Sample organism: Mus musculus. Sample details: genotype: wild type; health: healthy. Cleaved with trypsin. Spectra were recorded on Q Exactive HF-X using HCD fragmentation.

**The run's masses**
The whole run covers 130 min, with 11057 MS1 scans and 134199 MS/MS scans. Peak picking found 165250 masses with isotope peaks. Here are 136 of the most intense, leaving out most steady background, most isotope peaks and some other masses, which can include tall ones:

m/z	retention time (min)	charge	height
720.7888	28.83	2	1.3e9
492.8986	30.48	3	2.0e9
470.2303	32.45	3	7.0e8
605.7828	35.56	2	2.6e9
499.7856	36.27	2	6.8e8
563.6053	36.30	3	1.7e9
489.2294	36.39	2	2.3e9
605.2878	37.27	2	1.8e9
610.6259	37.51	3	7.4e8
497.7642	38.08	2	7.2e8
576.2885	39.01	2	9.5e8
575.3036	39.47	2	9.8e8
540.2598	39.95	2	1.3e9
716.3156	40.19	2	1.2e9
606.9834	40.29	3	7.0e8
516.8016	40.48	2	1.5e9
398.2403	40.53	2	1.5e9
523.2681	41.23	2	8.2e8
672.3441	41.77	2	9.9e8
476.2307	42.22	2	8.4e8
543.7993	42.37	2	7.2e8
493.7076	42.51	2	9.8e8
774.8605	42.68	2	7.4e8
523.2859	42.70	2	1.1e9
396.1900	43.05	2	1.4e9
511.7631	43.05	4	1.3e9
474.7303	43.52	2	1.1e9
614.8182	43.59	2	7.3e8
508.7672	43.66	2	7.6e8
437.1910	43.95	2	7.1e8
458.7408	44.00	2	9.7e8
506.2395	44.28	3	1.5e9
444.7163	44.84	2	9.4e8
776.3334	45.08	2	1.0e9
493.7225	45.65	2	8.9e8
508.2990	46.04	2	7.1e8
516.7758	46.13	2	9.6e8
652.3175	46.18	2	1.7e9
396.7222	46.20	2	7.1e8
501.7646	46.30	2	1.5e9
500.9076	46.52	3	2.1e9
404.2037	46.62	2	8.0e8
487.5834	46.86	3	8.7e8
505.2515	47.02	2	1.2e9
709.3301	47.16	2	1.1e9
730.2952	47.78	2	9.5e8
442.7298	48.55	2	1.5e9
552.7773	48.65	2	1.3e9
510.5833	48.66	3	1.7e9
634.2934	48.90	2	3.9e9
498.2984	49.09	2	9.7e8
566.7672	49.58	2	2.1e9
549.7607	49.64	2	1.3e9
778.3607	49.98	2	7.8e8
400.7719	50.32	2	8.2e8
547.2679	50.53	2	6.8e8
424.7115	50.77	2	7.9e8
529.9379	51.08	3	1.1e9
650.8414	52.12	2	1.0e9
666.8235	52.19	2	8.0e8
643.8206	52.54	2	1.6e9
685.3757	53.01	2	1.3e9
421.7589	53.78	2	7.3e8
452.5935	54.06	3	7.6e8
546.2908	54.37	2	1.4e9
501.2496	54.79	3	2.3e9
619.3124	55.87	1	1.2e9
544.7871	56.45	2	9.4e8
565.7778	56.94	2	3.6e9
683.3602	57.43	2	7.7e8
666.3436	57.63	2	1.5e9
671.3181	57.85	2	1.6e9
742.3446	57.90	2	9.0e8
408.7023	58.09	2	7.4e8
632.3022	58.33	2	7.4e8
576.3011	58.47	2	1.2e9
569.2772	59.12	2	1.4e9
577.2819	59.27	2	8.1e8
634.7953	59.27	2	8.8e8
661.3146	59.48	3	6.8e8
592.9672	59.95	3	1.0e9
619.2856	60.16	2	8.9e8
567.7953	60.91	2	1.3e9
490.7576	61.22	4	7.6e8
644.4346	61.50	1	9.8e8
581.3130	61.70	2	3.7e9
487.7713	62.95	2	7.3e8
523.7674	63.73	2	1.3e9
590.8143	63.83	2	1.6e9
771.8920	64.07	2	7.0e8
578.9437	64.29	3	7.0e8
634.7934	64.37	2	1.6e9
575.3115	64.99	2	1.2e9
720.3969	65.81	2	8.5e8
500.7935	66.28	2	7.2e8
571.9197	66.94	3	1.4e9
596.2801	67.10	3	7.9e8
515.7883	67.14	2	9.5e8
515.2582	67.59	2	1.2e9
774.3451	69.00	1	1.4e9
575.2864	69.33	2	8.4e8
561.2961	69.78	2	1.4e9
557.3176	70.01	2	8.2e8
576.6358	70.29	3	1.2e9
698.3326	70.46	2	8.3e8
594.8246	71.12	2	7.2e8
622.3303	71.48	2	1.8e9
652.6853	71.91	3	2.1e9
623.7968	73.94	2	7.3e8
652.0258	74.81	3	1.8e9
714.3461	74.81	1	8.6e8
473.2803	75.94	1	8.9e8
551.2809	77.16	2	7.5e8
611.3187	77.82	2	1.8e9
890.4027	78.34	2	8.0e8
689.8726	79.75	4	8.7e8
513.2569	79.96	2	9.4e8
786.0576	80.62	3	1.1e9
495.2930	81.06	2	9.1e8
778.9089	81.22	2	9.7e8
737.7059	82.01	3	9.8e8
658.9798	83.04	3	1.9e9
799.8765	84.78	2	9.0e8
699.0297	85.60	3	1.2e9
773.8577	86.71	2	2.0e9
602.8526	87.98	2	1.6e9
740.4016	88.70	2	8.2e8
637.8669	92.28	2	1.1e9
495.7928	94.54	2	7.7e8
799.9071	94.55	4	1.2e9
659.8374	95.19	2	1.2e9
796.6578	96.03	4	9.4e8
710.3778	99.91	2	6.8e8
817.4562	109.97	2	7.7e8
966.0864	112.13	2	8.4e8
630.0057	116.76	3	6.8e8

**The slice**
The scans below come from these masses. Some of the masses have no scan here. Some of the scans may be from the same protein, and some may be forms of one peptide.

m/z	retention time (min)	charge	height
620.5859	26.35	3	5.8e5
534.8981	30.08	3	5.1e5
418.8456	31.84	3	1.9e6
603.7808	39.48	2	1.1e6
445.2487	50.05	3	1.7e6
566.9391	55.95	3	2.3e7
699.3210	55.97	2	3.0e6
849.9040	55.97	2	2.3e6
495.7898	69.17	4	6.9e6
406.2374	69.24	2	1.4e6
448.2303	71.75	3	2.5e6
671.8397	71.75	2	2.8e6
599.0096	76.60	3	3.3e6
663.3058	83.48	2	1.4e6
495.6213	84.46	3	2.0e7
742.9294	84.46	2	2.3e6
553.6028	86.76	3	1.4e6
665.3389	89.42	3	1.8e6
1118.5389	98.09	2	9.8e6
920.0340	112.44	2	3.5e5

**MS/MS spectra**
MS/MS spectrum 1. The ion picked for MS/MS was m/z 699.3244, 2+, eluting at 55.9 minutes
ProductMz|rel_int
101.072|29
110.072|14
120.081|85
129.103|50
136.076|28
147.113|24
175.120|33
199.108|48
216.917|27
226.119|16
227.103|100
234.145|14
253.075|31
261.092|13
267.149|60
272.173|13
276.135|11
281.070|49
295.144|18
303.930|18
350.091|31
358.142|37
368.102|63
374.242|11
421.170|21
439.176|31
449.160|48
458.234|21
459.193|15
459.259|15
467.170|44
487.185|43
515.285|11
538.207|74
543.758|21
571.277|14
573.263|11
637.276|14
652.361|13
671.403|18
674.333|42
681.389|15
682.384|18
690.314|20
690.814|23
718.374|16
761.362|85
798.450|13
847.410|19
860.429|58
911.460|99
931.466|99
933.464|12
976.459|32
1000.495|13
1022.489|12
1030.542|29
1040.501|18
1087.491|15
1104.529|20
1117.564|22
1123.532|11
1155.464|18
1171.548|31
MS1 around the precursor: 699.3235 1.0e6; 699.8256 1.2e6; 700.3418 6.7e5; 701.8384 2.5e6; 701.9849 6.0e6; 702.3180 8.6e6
Leading candidate: PEMEPLQDSHSK
Posterior probability: 99%
From: Peripherin (Prph, P15331)
Annotated peaks: 147.113 is y1, 234.145 is y2, 458.234 is y4, 573.263 is y5, 911.460 is y8, 1040.501 is y9, 1171.548 is y10, 227.103 is b2, 358.142 is b3, 487.185 is b4, 129.103 is y1-H2O, 1022.489 is y9-H2O, 199.108 is a2, 459.193 is a4, 690.314 is precursor-H2O++, 690.814 is precursor-NH3++, 101.072 is immonium Q, 110.072 is immonium H

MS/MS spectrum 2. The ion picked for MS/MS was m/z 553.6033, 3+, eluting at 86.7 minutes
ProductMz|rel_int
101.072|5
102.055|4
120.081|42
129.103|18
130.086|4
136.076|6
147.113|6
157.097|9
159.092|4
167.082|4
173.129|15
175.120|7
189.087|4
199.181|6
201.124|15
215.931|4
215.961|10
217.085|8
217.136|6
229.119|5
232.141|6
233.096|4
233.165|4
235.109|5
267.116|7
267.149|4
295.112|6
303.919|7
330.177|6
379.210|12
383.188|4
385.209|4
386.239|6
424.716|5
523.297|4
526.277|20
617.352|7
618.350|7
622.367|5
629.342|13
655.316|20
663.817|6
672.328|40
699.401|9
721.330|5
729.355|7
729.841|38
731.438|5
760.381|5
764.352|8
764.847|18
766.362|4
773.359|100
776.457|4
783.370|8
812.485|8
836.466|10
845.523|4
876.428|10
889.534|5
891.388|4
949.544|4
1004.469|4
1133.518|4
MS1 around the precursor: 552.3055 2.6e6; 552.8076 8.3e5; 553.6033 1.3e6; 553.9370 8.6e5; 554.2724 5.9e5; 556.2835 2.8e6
Leading candidate: ISDGREAFQEFFGR
Posterior probability: 99%
From: Serum amyloid A-1 protein (Saa1, P05366)
Annotated peaks: 175.120 is y1, 232.141 is y2, 379.210 is y3, 526.277 is y4, 655.316 is y5, 783.370 is y6, 672.328 is y11++, 729.841 is y12++, 773.359 is y13++, 201.124 is b2, 729.355 is b7, 876.428 is b8, 1004.469 is b9, 1133.518 is b10, 766.362 is y6-NH3, 383.188 is y6-H2O++, 663.817 is y11-NH3++, 721.330 is y12-NH3++, 764.352 is y13-H2O++, 764.847 is y13-NH3++, 173.129 is a2, 101.072 is immonium Q, 102.055 is immonium E, 120.081 is immonium F

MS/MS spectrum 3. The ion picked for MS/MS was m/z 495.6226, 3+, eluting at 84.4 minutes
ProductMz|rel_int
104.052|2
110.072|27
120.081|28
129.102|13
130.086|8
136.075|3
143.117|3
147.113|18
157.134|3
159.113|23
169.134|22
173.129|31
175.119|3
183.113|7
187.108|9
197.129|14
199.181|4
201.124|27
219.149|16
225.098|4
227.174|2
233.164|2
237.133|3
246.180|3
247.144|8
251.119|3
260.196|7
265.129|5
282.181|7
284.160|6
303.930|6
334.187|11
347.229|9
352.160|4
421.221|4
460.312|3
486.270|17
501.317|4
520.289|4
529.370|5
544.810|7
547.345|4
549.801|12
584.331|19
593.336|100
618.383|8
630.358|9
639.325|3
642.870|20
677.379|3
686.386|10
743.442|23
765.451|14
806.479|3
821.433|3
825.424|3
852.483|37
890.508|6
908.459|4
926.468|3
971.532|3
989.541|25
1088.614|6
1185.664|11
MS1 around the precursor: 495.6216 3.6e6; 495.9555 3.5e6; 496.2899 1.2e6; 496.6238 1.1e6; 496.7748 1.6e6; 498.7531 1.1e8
Leading candidate: ISVPVHSFASLSLK
Posterior probability: 99%
From: Peripherin (Prph, P15331)
Annotated peaks: 147.113 is y1, 260.196 is y2, 347.229 is y3, 460.312 is y4, 547.345 is y5, 618.383 is y6, 765.451 is y7, 852.483 is y8, 989.541 is y9, 1088.614 is y10, 544.810 is y10++, 1185.664 is y11, 593.336 is y11++, 642.870 is y12++, 686.386 is y13++, 201.124 is b2, 129.102 is y1-H2O, 130.086 is y1-NH3, 971.532 is y9-H2O, 486.270 is y9-H2O++, 584.331 is y11-H2O++, 677.379 is y13-H2O++, 183.113 is b2-H2O, 282.181 is b3-H2O, 173.129 is a2, 159.113 is SV-CO internal, 169.134 is VP-CO internal, 187.108 is SV internal, 197.129 is VP internal, 225.098 is HS internal, 237.133 is VH internal, 284.160 is SVP internal, 334.187 is PVH internal, 421.221 is PVHS internal, 639.325 is PVHSFA internal, 110.072 is immonium H, 120.081 is immonium F

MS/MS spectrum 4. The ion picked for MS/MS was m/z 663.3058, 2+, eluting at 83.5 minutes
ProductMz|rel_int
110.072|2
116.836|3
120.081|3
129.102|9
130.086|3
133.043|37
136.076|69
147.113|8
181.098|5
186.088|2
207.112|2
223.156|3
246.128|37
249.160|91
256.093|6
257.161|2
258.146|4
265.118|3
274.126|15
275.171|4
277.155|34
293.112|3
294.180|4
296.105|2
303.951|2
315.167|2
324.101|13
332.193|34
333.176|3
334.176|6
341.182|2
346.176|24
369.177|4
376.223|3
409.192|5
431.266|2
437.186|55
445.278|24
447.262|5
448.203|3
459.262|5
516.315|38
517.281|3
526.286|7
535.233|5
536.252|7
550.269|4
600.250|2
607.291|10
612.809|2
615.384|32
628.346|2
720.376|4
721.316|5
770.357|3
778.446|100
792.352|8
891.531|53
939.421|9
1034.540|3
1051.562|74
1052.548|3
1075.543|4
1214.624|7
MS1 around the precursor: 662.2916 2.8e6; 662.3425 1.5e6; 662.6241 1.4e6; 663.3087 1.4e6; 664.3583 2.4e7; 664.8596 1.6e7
Leading candidate: DGTLFAWSN(deam)GEK
Posterior probability: 90%
From: Eukaryotic translation initiation factor 2A (Eif2a, Q8BJW6)
Annotated peaks: 147.113 is y1, 333.176 is y3, 448.203 is y4, 535.233 is y5, 721.316 is y6, 792.352 is y7, 939.421 is y8, 129.102 is y1-H2O, 130.086 is y1-NH3, 258.146 is y2-H2O, 315.167 is y3-H2O, 256.093 is b3-H2O, 369.177 is b4-H2O, 120.081 is immonium F

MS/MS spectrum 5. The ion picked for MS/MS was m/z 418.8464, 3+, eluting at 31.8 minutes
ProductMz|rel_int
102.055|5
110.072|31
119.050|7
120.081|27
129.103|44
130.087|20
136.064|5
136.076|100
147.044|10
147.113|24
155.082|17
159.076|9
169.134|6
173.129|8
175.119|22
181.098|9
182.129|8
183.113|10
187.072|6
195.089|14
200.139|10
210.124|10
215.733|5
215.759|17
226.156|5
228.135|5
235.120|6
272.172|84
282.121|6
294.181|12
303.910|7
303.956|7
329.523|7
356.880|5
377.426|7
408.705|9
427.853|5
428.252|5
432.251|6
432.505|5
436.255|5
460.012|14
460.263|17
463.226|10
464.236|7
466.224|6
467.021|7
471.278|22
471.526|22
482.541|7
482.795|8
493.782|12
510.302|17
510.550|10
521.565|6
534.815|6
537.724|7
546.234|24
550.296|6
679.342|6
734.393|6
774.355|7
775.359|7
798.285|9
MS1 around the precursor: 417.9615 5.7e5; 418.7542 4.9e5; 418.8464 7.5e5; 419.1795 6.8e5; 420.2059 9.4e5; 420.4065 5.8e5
Leading candidate: YC(cam)DHENAAFK
Posterior probability: 99%
From: Torsin-1A-interacting protein 1 (Tor1aip1, Q921T2) (or a close relative)
Annotated peaks: 147.113 is y1, 294.181 is y2, 183.113 is y3++, 436.255 is y4, 550.296 is y5, 679.342 is y6, 408.705 is y7++, 466.224 is y8++, 546.234 is y9++, 129.103 is y1-H2O, 130.087 is y1-NH3, 537.724 is y9-NH3++, 102.055 is immonium E, 110.072 is immonium H, 120.081 is immonium F, 136.076 is immonium Y

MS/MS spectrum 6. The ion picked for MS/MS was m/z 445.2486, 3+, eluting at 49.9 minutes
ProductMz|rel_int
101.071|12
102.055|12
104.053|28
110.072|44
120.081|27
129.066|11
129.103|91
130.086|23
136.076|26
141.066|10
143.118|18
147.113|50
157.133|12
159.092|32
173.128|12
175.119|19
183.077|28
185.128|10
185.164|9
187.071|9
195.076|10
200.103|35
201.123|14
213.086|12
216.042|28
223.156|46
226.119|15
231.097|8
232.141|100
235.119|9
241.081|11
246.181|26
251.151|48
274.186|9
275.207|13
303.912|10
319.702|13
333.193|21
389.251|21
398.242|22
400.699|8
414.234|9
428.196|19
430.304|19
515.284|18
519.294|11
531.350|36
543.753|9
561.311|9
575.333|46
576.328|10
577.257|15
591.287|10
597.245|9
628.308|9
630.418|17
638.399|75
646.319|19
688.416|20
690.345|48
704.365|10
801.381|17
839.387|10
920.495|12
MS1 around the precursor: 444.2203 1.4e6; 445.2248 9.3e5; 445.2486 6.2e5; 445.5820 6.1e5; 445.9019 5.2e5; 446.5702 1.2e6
Leading candidate: ADKVTMLWNKK
Posterior probability: 99%
From: Eukaryotic translation initiation factor 2A (Eif2a, Q8BJW6)
Annotated peaks: 147.113 is y1, 275.207 is y2, 389.251 is y3, 575.333 is y4, 688.416 is y5, 920.495 is y7, 187.071 is b2, 414.234 is b4, 515.284 is b5, 646.319 is b6, 129.103 is y1-H2O, 130.086 is y1-NH3, 628.308 is b6-H2O, 104.053 is immonium M, 159.092 is immonium W

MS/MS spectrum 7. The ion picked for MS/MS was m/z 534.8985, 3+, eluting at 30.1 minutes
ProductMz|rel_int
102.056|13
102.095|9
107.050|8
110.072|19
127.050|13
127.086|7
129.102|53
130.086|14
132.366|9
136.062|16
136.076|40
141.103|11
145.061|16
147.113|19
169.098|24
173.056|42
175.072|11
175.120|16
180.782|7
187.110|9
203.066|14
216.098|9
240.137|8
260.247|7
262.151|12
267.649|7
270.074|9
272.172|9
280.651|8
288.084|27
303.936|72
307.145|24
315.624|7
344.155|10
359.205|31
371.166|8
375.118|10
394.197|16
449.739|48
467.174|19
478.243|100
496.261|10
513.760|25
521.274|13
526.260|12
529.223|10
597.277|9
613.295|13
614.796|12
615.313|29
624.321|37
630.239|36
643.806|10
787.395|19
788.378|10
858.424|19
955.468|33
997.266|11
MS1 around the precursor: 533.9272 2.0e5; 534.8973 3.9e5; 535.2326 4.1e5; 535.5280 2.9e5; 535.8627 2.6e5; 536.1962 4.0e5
Leading candidate: N(deam)GDSSDAPAYGAHPSR
Posterior probability: 98%
From: Torsin-1A-interacting protein 1 (Tor1aip1, Q921T2)
Annotated peaks: 175.120 is y1, 262.151 is y2, 359.205 is y3, 496.261 is y4, 624.321 is y6, 787.395 is y7, 394.197 is y7++, 858.424 is y8, 955.468 is y9, 478.243 is y9++, 513.760 is y10++, 614.796 is y12++, 173.056 is b2, 288.084 is b3, 375.118 is b4, 270.074 is b3-H2O, 145.061 is a2, 529.223 is precursor-NH3+++, 141.103 is AP-CO internal, 169.098 is AP internal, 175.072 is SS internal, 203.066 is DS internal, 240.137 is APA internal, 597.277 is PAYGAH internal, 110.072 is immonium H, 136.076 is immonium Y

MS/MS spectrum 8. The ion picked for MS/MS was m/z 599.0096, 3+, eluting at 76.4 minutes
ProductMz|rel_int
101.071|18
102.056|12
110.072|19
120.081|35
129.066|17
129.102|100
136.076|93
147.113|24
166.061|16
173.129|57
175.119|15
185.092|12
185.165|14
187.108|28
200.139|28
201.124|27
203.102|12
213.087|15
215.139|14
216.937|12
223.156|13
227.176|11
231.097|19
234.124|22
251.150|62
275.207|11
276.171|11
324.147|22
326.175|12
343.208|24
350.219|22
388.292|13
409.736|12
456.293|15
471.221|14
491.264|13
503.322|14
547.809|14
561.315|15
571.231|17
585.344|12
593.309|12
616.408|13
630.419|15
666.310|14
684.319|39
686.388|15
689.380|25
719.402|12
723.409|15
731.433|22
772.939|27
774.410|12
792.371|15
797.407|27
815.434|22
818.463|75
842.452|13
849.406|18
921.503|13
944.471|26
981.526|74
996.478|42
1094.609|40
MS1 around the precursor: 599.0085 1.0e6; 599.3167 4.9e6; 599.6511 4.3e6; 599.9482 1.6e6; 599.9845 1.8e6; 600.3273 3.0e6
Leading candidate: LHVLLFKEETEIPAR
Posterior probability: 99%
From: Caveolae-associated protein 3 (Cavin3, Q91VJ2)
Annotated peaks: 175.119 is y1, 343.208 is y3, 456.293 is y4, 585.344 is y5, 686.388 is y6, 815.434 is y7, 944.471 is y8, 723.409 is y12++, 772.939 is y13++, 561.315 is y14+++, 251.150 is b2, 350.219 is b3, 797.407 is y7-H2O, 223.156 is a2, 102.056 is immonium E, 110.072 is immonium H, 120.081 is immonium F
Apparently also in the isolation window: AGTEETILYSDIDLKK (3+, m/z 599.32): 129.066 is b2, 147.113 is y1, 275.207 is y2, 388.292 is y3, 503.322 is y4, 616.408 is y5, 731.433 is y6, 818.463 is y7, 981.526 is y8, 1094.609 is y9

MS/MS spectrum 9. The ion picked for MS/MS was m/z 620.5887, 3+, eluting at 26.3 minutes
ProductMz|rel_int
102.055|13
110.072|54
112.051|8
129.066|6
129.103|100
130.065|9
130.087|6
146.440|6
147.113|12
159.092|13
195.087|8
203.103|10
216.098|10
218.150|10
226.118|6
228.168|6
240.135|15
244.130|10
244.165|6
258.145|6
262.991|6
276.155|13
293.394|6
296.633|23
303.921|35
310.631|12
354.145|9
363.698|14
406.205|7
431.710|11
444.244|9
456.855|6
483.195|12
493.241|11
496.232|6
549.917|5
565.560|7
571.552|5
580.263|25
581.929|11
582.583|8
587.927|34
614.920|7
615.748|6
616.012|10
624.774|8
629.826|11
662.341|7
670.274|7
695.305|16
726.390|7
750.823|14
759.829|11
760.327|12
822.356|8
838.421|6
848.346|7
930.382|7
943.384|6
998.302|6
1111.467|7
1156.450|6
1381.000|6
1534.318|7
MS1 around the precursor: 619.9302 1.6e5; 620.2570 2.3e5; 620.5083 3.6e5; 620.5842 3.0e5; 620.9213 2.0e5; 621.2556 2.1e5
Leading candidate: unknown

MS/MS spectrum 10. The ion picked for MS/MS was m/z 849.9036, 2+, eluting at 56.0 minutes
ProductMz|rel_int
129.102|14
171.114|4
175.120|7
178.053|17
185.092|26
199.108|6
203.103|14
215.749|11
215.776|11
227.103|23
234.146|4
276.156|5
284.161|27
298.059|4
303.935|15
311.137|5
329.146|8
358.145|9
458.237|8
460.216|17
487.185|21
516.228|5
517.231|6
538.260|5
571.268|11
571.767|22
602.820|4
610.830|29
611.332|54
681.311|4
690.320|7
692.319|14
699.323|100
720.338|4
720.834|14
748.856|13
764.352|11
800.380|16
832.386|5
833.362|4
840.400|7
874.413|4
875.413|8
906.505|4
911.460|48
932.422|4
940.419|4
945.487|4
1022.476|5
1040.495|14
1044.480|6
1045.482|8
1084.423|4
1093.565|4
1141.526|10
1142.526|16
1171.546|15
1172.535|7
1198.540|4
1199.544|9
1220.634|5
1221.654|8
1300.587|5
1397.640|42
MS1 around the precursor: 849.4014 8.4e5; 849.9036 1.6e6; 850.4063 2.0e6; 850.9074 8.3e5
Relative to scan 1, this peptide measures about 301.16 Da heavier. The two peak together, so the shorter may have broken off the longer in the ion source. The peaks in common include scan 1's y2, y4, y8, y9 and y10.
Leading candidate: TTVPEMEPLQDSHSK
Posterior probability: 99%
From: Peripherin (Prph, P15331)
Annotated peaks: 234.146 is y2, 458.237 is y4, 911.460 is y8, 1040.495 is y9, 1171.546 is y10, 1300.587 is y11, 1397.640 is y12, 699.323 is y12++, 748.856 is y13++, 203.103 is b2, 129.102 is y1-H2O, 690.320 is y12-H2O++, 185.092 is b2-H2O, 284.161 is b3-H2O, 358.145 is PEM internal, 487.185 is PEME internal

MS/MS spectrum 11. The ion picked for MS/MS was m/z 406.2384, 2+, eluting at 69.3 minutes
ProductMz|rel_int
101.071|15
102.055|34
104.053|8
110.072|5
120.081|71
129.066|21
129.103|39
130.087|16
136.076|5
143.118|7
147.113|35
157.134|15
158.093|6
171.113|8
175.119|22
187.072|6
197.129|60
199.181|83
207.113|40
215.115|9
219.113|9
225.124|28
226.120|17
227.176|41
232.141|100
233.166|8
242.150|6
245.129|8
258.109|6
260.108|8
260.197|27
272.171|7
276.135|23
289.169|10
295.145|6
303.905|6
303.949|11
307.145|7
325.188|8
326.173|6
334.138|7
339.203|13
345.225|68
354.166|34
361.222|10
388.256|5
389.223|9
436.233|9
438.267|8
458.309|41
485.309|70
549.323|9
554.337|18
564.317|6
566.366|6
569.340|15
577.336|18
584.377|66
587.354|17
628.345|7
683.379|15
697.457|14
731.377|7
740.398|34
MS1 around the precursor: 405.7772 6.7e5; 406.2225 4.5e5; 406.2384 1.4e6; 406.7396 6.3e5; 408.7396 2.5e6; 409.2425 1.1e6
Leading candidate: E(-h2o)LELLGR
Posterior probability: 85%
From: Peripherin (Prph, P15331)
Annotated peaks: 175.119 is y1, 232.141 is y2, 345.225 is y3, 458.309 is y4, 587.354 is y5, 225.124 is b2, 354.166 is b3, 158.093 is y1-NH3, 215.115 is y2-NH3, 569.340 is y5-H2O, 207.113 is b2-H2O, 197.129 is a2, 326.173 is a3, 102.055 is immonium E

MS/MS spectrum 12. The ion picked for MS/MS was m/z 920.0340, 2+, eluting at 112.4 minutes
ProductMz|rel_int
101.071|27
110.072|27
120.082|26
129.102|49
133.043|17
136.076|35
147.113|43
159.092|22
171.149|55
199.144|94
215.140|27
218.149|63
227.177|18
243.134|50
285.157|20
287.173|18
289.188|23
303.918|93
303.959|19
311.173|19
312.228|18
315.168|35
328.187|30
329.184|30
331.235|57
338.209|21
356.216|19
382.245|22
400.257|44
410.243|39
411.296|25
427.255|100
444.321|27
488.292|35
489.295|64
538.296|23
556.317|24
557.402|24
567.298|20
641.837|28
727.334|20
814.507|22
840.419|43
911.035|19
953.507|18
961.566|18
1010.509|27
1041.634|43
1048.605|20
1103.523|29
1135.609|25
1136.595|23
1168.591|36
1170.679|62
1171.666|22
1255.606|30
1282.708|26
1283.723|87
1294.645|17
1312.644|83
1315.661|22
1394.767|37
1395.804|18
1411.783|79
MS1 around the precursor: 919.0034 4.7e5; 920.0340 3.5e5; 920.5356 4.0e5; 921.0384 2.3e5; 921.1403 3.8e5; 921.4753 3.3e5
Leading candidate: LGTGVQLENLQELLLAK
Posterior probability: 99%
From: Toll-like receptor 3 (Tlr3, Q99MB1)
Annotated peaks: 147.113 is y1, 218.149 is y2, 331.235 is y3, 444.321 is y4, 557.402 is y5, 814.507 is y7, 1041.634 is y9, 1170.679 is y10, 329.184 is b4, 556.317 is b6, 129.102 is y1-H2O, 311.173 is b4-H2O, 410.243 is b5-H2O, 538.296 is b6-H2O, 1135.609 is b11-H2O, 1136.595 is b11-NH3, 911.035 is precursor-H2O++, 285.157 is GVQ internal, 315.168 is GTGV internal, 411.296 is LLLA internal, 101.071 is immonium Q

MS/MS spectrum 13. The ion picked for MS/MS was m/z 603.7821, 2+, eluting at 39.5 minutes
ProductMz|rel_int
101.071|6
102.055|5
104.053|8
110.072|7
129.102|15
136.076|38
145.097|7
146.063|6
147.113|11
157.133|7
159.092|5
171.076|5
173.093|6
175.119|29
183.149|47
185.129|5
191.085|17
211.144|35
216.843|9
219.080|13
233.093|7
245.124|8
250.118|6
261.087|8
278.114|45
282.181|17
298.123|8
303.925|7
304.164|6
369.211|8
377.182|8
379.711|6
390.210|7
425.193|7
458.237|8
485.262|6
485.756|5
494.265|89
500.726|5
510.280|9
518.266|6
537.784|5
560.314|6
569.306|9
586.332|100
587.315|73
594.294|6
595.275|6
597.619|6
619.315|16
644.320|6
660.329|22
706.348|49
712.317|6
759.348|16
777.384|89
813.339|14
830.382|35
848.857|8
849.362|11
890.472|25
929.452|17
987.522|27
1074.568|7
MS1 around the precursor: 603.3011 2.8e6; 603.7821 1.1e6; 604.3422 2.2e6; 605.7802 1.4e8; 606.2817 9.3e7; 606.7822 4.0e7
Leading candidate: YNVADC(cam)SHLK
Posterior probability: 99%
From: Toll-like receptor 3 (Tlr3, Q99MB1)
Annotated peaks: 147.113 is y1, 644.320 is y5, 759.348 is y6, 830.382 is y7, 929.452 is y8, 278.114 is b2, 377.182 is b3, 129.102 is y1-H2O, 261.087 is b2-NH3, 250.118 is a2, 595.275 is precursor-NH3++, 110.072 is immonium H, 136.076 is immonium Y
Apparently also in the isolation window: MSPLASTQSQR (2+, m/z 603.30): 175.119 is y1, 219.080 is b2, 390.210 is y3, 518.266 is y4, 619.315 is y5, 706.348 is y6, 777.384 is y7, 890.472 is y8, 987.522 is y9

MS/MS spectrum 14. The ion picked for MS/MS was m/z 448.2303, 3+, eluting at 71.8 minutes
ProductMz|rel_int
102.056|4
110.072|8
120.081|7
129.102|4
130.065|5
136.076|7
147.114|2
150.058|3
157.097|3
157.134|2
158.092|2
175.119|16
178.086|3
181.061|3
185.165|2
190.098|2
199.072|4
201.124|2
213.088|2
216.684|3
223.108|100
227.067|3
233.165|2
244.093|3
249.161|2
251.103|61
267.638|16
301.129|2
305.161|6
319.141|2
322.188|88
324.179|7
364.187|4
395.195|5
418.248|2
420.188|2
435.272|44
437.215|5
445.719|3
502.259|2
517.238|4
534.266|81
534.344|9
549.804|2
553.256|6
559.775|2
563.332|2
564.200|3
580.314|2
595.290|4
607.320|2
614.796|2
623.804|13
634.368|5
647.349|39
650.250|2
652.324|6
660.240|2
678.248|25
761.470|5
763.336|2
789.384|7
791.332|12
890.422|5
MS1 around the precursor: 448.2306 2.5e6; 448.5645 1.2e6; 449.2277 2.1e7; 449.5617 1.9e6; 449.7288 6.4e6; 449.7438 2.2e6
Leading candidate: EDAEHNLVLFR
Posterior probability: 99%
From: Peripherin (Prph, P15331)
Annotated peaks: 175.119 is y1, 322.188 is y2, 435.272 is y3, 534.344 is y4, 761.470 is y6, 549.804 is y9++, 607.320 is y10++, 158.092 is y1-NH3, 305.161 is y2-NH3, 418.248 is y3-NH3, 227.067 is b2-H2O, 564.200 is b5-H2O, 678.248 is b6-H2O, 791.332 is b7-H2O, 102.056 is a1, 110.072 is immonium H, 120.081 is immonium F

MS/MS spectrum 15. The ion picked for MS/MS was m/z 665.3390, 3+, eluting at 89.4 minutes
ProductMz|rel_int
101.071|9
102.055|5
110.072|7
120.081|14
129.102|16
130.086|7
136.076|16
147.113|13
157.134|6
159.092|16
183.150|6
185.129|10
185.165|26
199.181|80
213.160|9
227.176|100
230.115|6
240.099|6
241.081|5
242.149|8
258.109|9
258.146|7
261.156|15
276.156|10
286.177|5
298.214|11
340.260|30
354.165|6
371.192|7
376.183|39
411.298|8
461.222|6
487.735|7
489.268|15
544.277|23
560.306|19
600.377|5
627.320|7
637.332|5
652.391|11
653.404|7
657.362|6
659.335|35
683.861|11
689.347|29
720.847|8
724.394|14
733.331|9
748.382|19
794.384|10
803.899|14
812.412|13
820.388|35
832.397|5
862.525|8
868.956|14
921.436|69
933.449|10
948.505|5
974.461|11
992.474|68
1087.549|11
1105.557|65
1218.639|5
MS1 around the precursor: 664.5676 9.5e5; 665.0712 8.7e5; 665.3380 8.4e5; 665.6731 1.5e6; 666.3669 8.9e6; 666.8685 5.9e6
Leading candidate: QELQELNDRFANFIEK
Posterior probability: 90%
From: Peripherin (Prph, P15331)
Annotated peaks: 147.113 is y1, 276.156 is y2, 627.320 is y10++, 683.861 is y11++, 748.382 is y12++, 812.412 is y13++, 868.956 is y14++, 258.109 is b2, 371.192 is b3, 129.102 is y1-H2O, 130.086 is y1-NH3, 258.146 is y2-H2O, 803.899 is y13-NH3++, 240.099 is b2-H2O, 241.081 is b2-NH3, 354.165 is b3-NH3, 720.847 is b12-H2O++, 794.384 is b13-H2O++, 101.071 is a1, 230.115 is a2, 659.335 is precursor-H2O+++, 102.055 is immonium E, 120.081 is immonium F

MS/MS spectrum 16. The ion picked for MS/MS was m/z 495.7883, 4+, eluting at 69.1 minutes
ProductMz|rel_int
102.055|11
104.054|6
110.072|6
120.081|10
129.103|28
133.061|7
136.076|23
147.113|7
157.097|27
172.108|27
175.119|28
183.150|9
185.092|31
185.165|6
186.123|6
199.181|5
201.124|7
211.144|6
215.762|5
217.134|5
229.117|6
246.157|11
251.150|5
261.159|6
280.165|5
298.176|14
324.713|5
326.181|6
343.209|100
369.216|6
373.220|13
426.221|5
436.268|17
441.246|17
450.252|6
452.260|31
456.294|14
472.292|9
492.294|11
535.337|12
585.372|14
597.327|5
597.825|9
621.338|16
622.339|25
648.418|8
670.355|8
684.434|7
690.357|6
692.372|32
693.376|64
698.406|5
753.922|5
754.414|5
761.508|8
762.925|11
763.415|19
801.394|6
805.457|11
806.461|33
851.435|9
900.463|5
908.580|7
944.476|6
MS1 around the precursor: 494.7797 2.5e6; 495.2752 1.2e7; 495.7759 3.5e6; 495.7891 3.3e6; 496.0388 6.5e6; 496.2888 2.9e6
Against scan 8, this peptide measures about 185.12 Da heavier. Shared peaks include scan 8's y1, y3, y4 and y8. Moved by the same mass: scan 8's b2 to 436.268 (b4 here), b3 to 535.337 (b5 here).
Leading candidate: GKLHVLLFKEETEIPAR
Posterior probability: 99%
From: Caveolae-associated protein 3 (Cavin3, Q91VJ2)
Annotated peaks: 175.119 is y1, 246.157 is y2, 343.209 is y3, 172.108 is y3++, 456.294 is y4, 944.476 is y8, 186.123 is b2, 436.268 is b4, 535.337 is b5, 648.418 is b6, 324.713 is b6++, 761.508 is b7, 908.580 is b8, 698.406 is b12++, 762.925 is b13++, 326.181 is y3-NH3, 753.922 is b13-H2O++, 754.414 is b13-NH3++, 102.055 is immonium E, 110.072 is immonium H, 120.081 is immonium F

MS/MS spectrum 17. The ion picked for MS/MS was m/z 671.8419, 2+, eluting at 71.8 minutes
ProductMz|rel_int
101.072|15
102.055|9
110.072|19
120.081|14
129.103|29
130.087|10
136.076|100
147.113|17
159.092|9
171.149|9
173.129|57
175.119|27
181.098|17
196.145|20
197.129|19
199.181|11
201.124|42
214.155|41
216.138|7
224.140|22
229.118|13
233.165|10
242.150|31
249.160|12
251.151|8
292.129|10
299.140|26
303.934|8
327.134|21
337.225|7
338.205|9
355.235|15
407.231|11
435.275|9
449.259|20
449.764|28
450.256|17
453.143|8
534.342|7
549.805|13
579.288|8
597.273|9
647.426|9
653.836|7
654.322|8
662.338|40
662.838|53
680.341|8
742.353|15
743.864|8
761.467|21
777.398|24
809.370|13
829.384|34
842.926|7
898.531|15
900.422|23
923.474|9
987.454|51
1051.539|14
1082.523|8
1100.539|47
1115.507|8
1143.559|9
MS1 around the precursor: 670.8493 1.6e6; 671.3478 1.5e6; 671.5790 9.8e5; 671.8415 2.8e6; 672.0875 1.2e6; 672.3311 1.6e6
Same neutral mass as scan 14, in a different charge state and at about the same time. Shared peaks include scan 14's y1, y3, y4, y6 and y9++.
Leading candidate: EDAEHNLVLFR
Posterior probability: 98%
From: Peripherin (Prph, P15331)
Annotated peaks: 175.119 is y1, 435.275 is y3, 534.342 is y4, 647.426 is y5, 761.467 is y6, 898.531 is y7, 449.764 is y7++, 549.805 is y9++, 102.055 is a1, 662.838 is precursor-H2O++, 110.072 is immonium H, 120.081 is immonium F
Apparently also in the isolation window: QLLSASYEFQR (2+, m/z 671.34): 242.150 is b2, 355.235 is b3, 579.288 is y4, 742.353 is y5, 829.384 is y6, 900.422 is y7, 987.454 is y8, 1100.539 is y9

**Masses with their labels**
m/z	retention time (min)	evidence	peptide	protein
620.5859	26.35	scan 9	unassigned	-
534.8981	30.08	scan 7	N(deam)GDSSDAPAYGAHPSR	Tor1aip1
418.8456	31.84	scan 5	YC(cam)DHENAAFK	Tor1aip1 (or a close relative)
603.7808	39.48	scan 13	YNVADC(cam)SHLK	Tlr3
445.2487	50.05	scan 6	ADKVTMLWNKK	Eif2a
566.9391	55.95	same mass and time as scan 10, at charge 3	TTVPEMEPLQDSHSK	Prph
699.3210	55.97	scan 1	PEMEPLQDSHSK	Prph
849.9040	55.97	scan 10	TTVPEMEPLQDSHSK	Prph
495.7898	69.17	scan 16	GKLHVLLFKEETEIPAR	Cavin3
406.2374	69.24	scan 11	E(-h2o)LELLGR	Prph
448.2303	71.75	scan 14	EDAEHNLVLFR	Prph
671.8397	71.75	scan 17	EDAEHNLVLFR	Prph
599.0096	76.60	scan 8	LHVLLFKEETEIPAR	Cavin3
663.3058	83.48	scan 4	DGTLFAWSN(deam)GEK	Eif2a
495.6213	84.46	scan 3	ISVPVHSFASLSLK	Prph
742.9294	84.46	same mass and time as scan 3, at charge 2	ISVPVHSFASLSLK	Prph
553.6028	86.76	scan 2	ISDGREAFQEFFGR	Saa1
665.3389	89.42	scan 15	QELQELNDRFANFIEK	Prph
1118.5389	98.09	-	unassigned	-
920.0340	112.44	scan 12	LGTGVQLENLQELLLAK	Tlr3

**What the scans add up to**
- Scans 1, 3, 10, 11, 14, 15 and 17: 6 peptides of Peripherin (Prph, P15331). These scans cover residues 103-118, 158-164, 195-205 and 411-439 of its 475 residues.
- Scans 4 and 6: 2 peptides of Eukaryotic translation initiation factor 2A (Eif2a, Q8BJW6). These scans cover residues 47-58 and 221-231 of its 581 residues.
- Scans 5 and 7: 2 peptides of Torsin-1A-interacting protein 1 (Tor1aip1, Q921T2). These scans cover residues 36-51 and 507-516 of its 595 residues. 1 of the peptides could also come from a close relative.
- Scans 8 and 16: 2 peptides of Caveolae-associated protein 3 (Cavin3, Q91VJ2). These scans cover residues 120-136 of its 260 residues.
- Scans 12 and 13: 2 peptides of Toll-like receptor 3 (Tlr3, Q99MB1). These scans cover residues 33-42 and 165-181 of its 905 residues.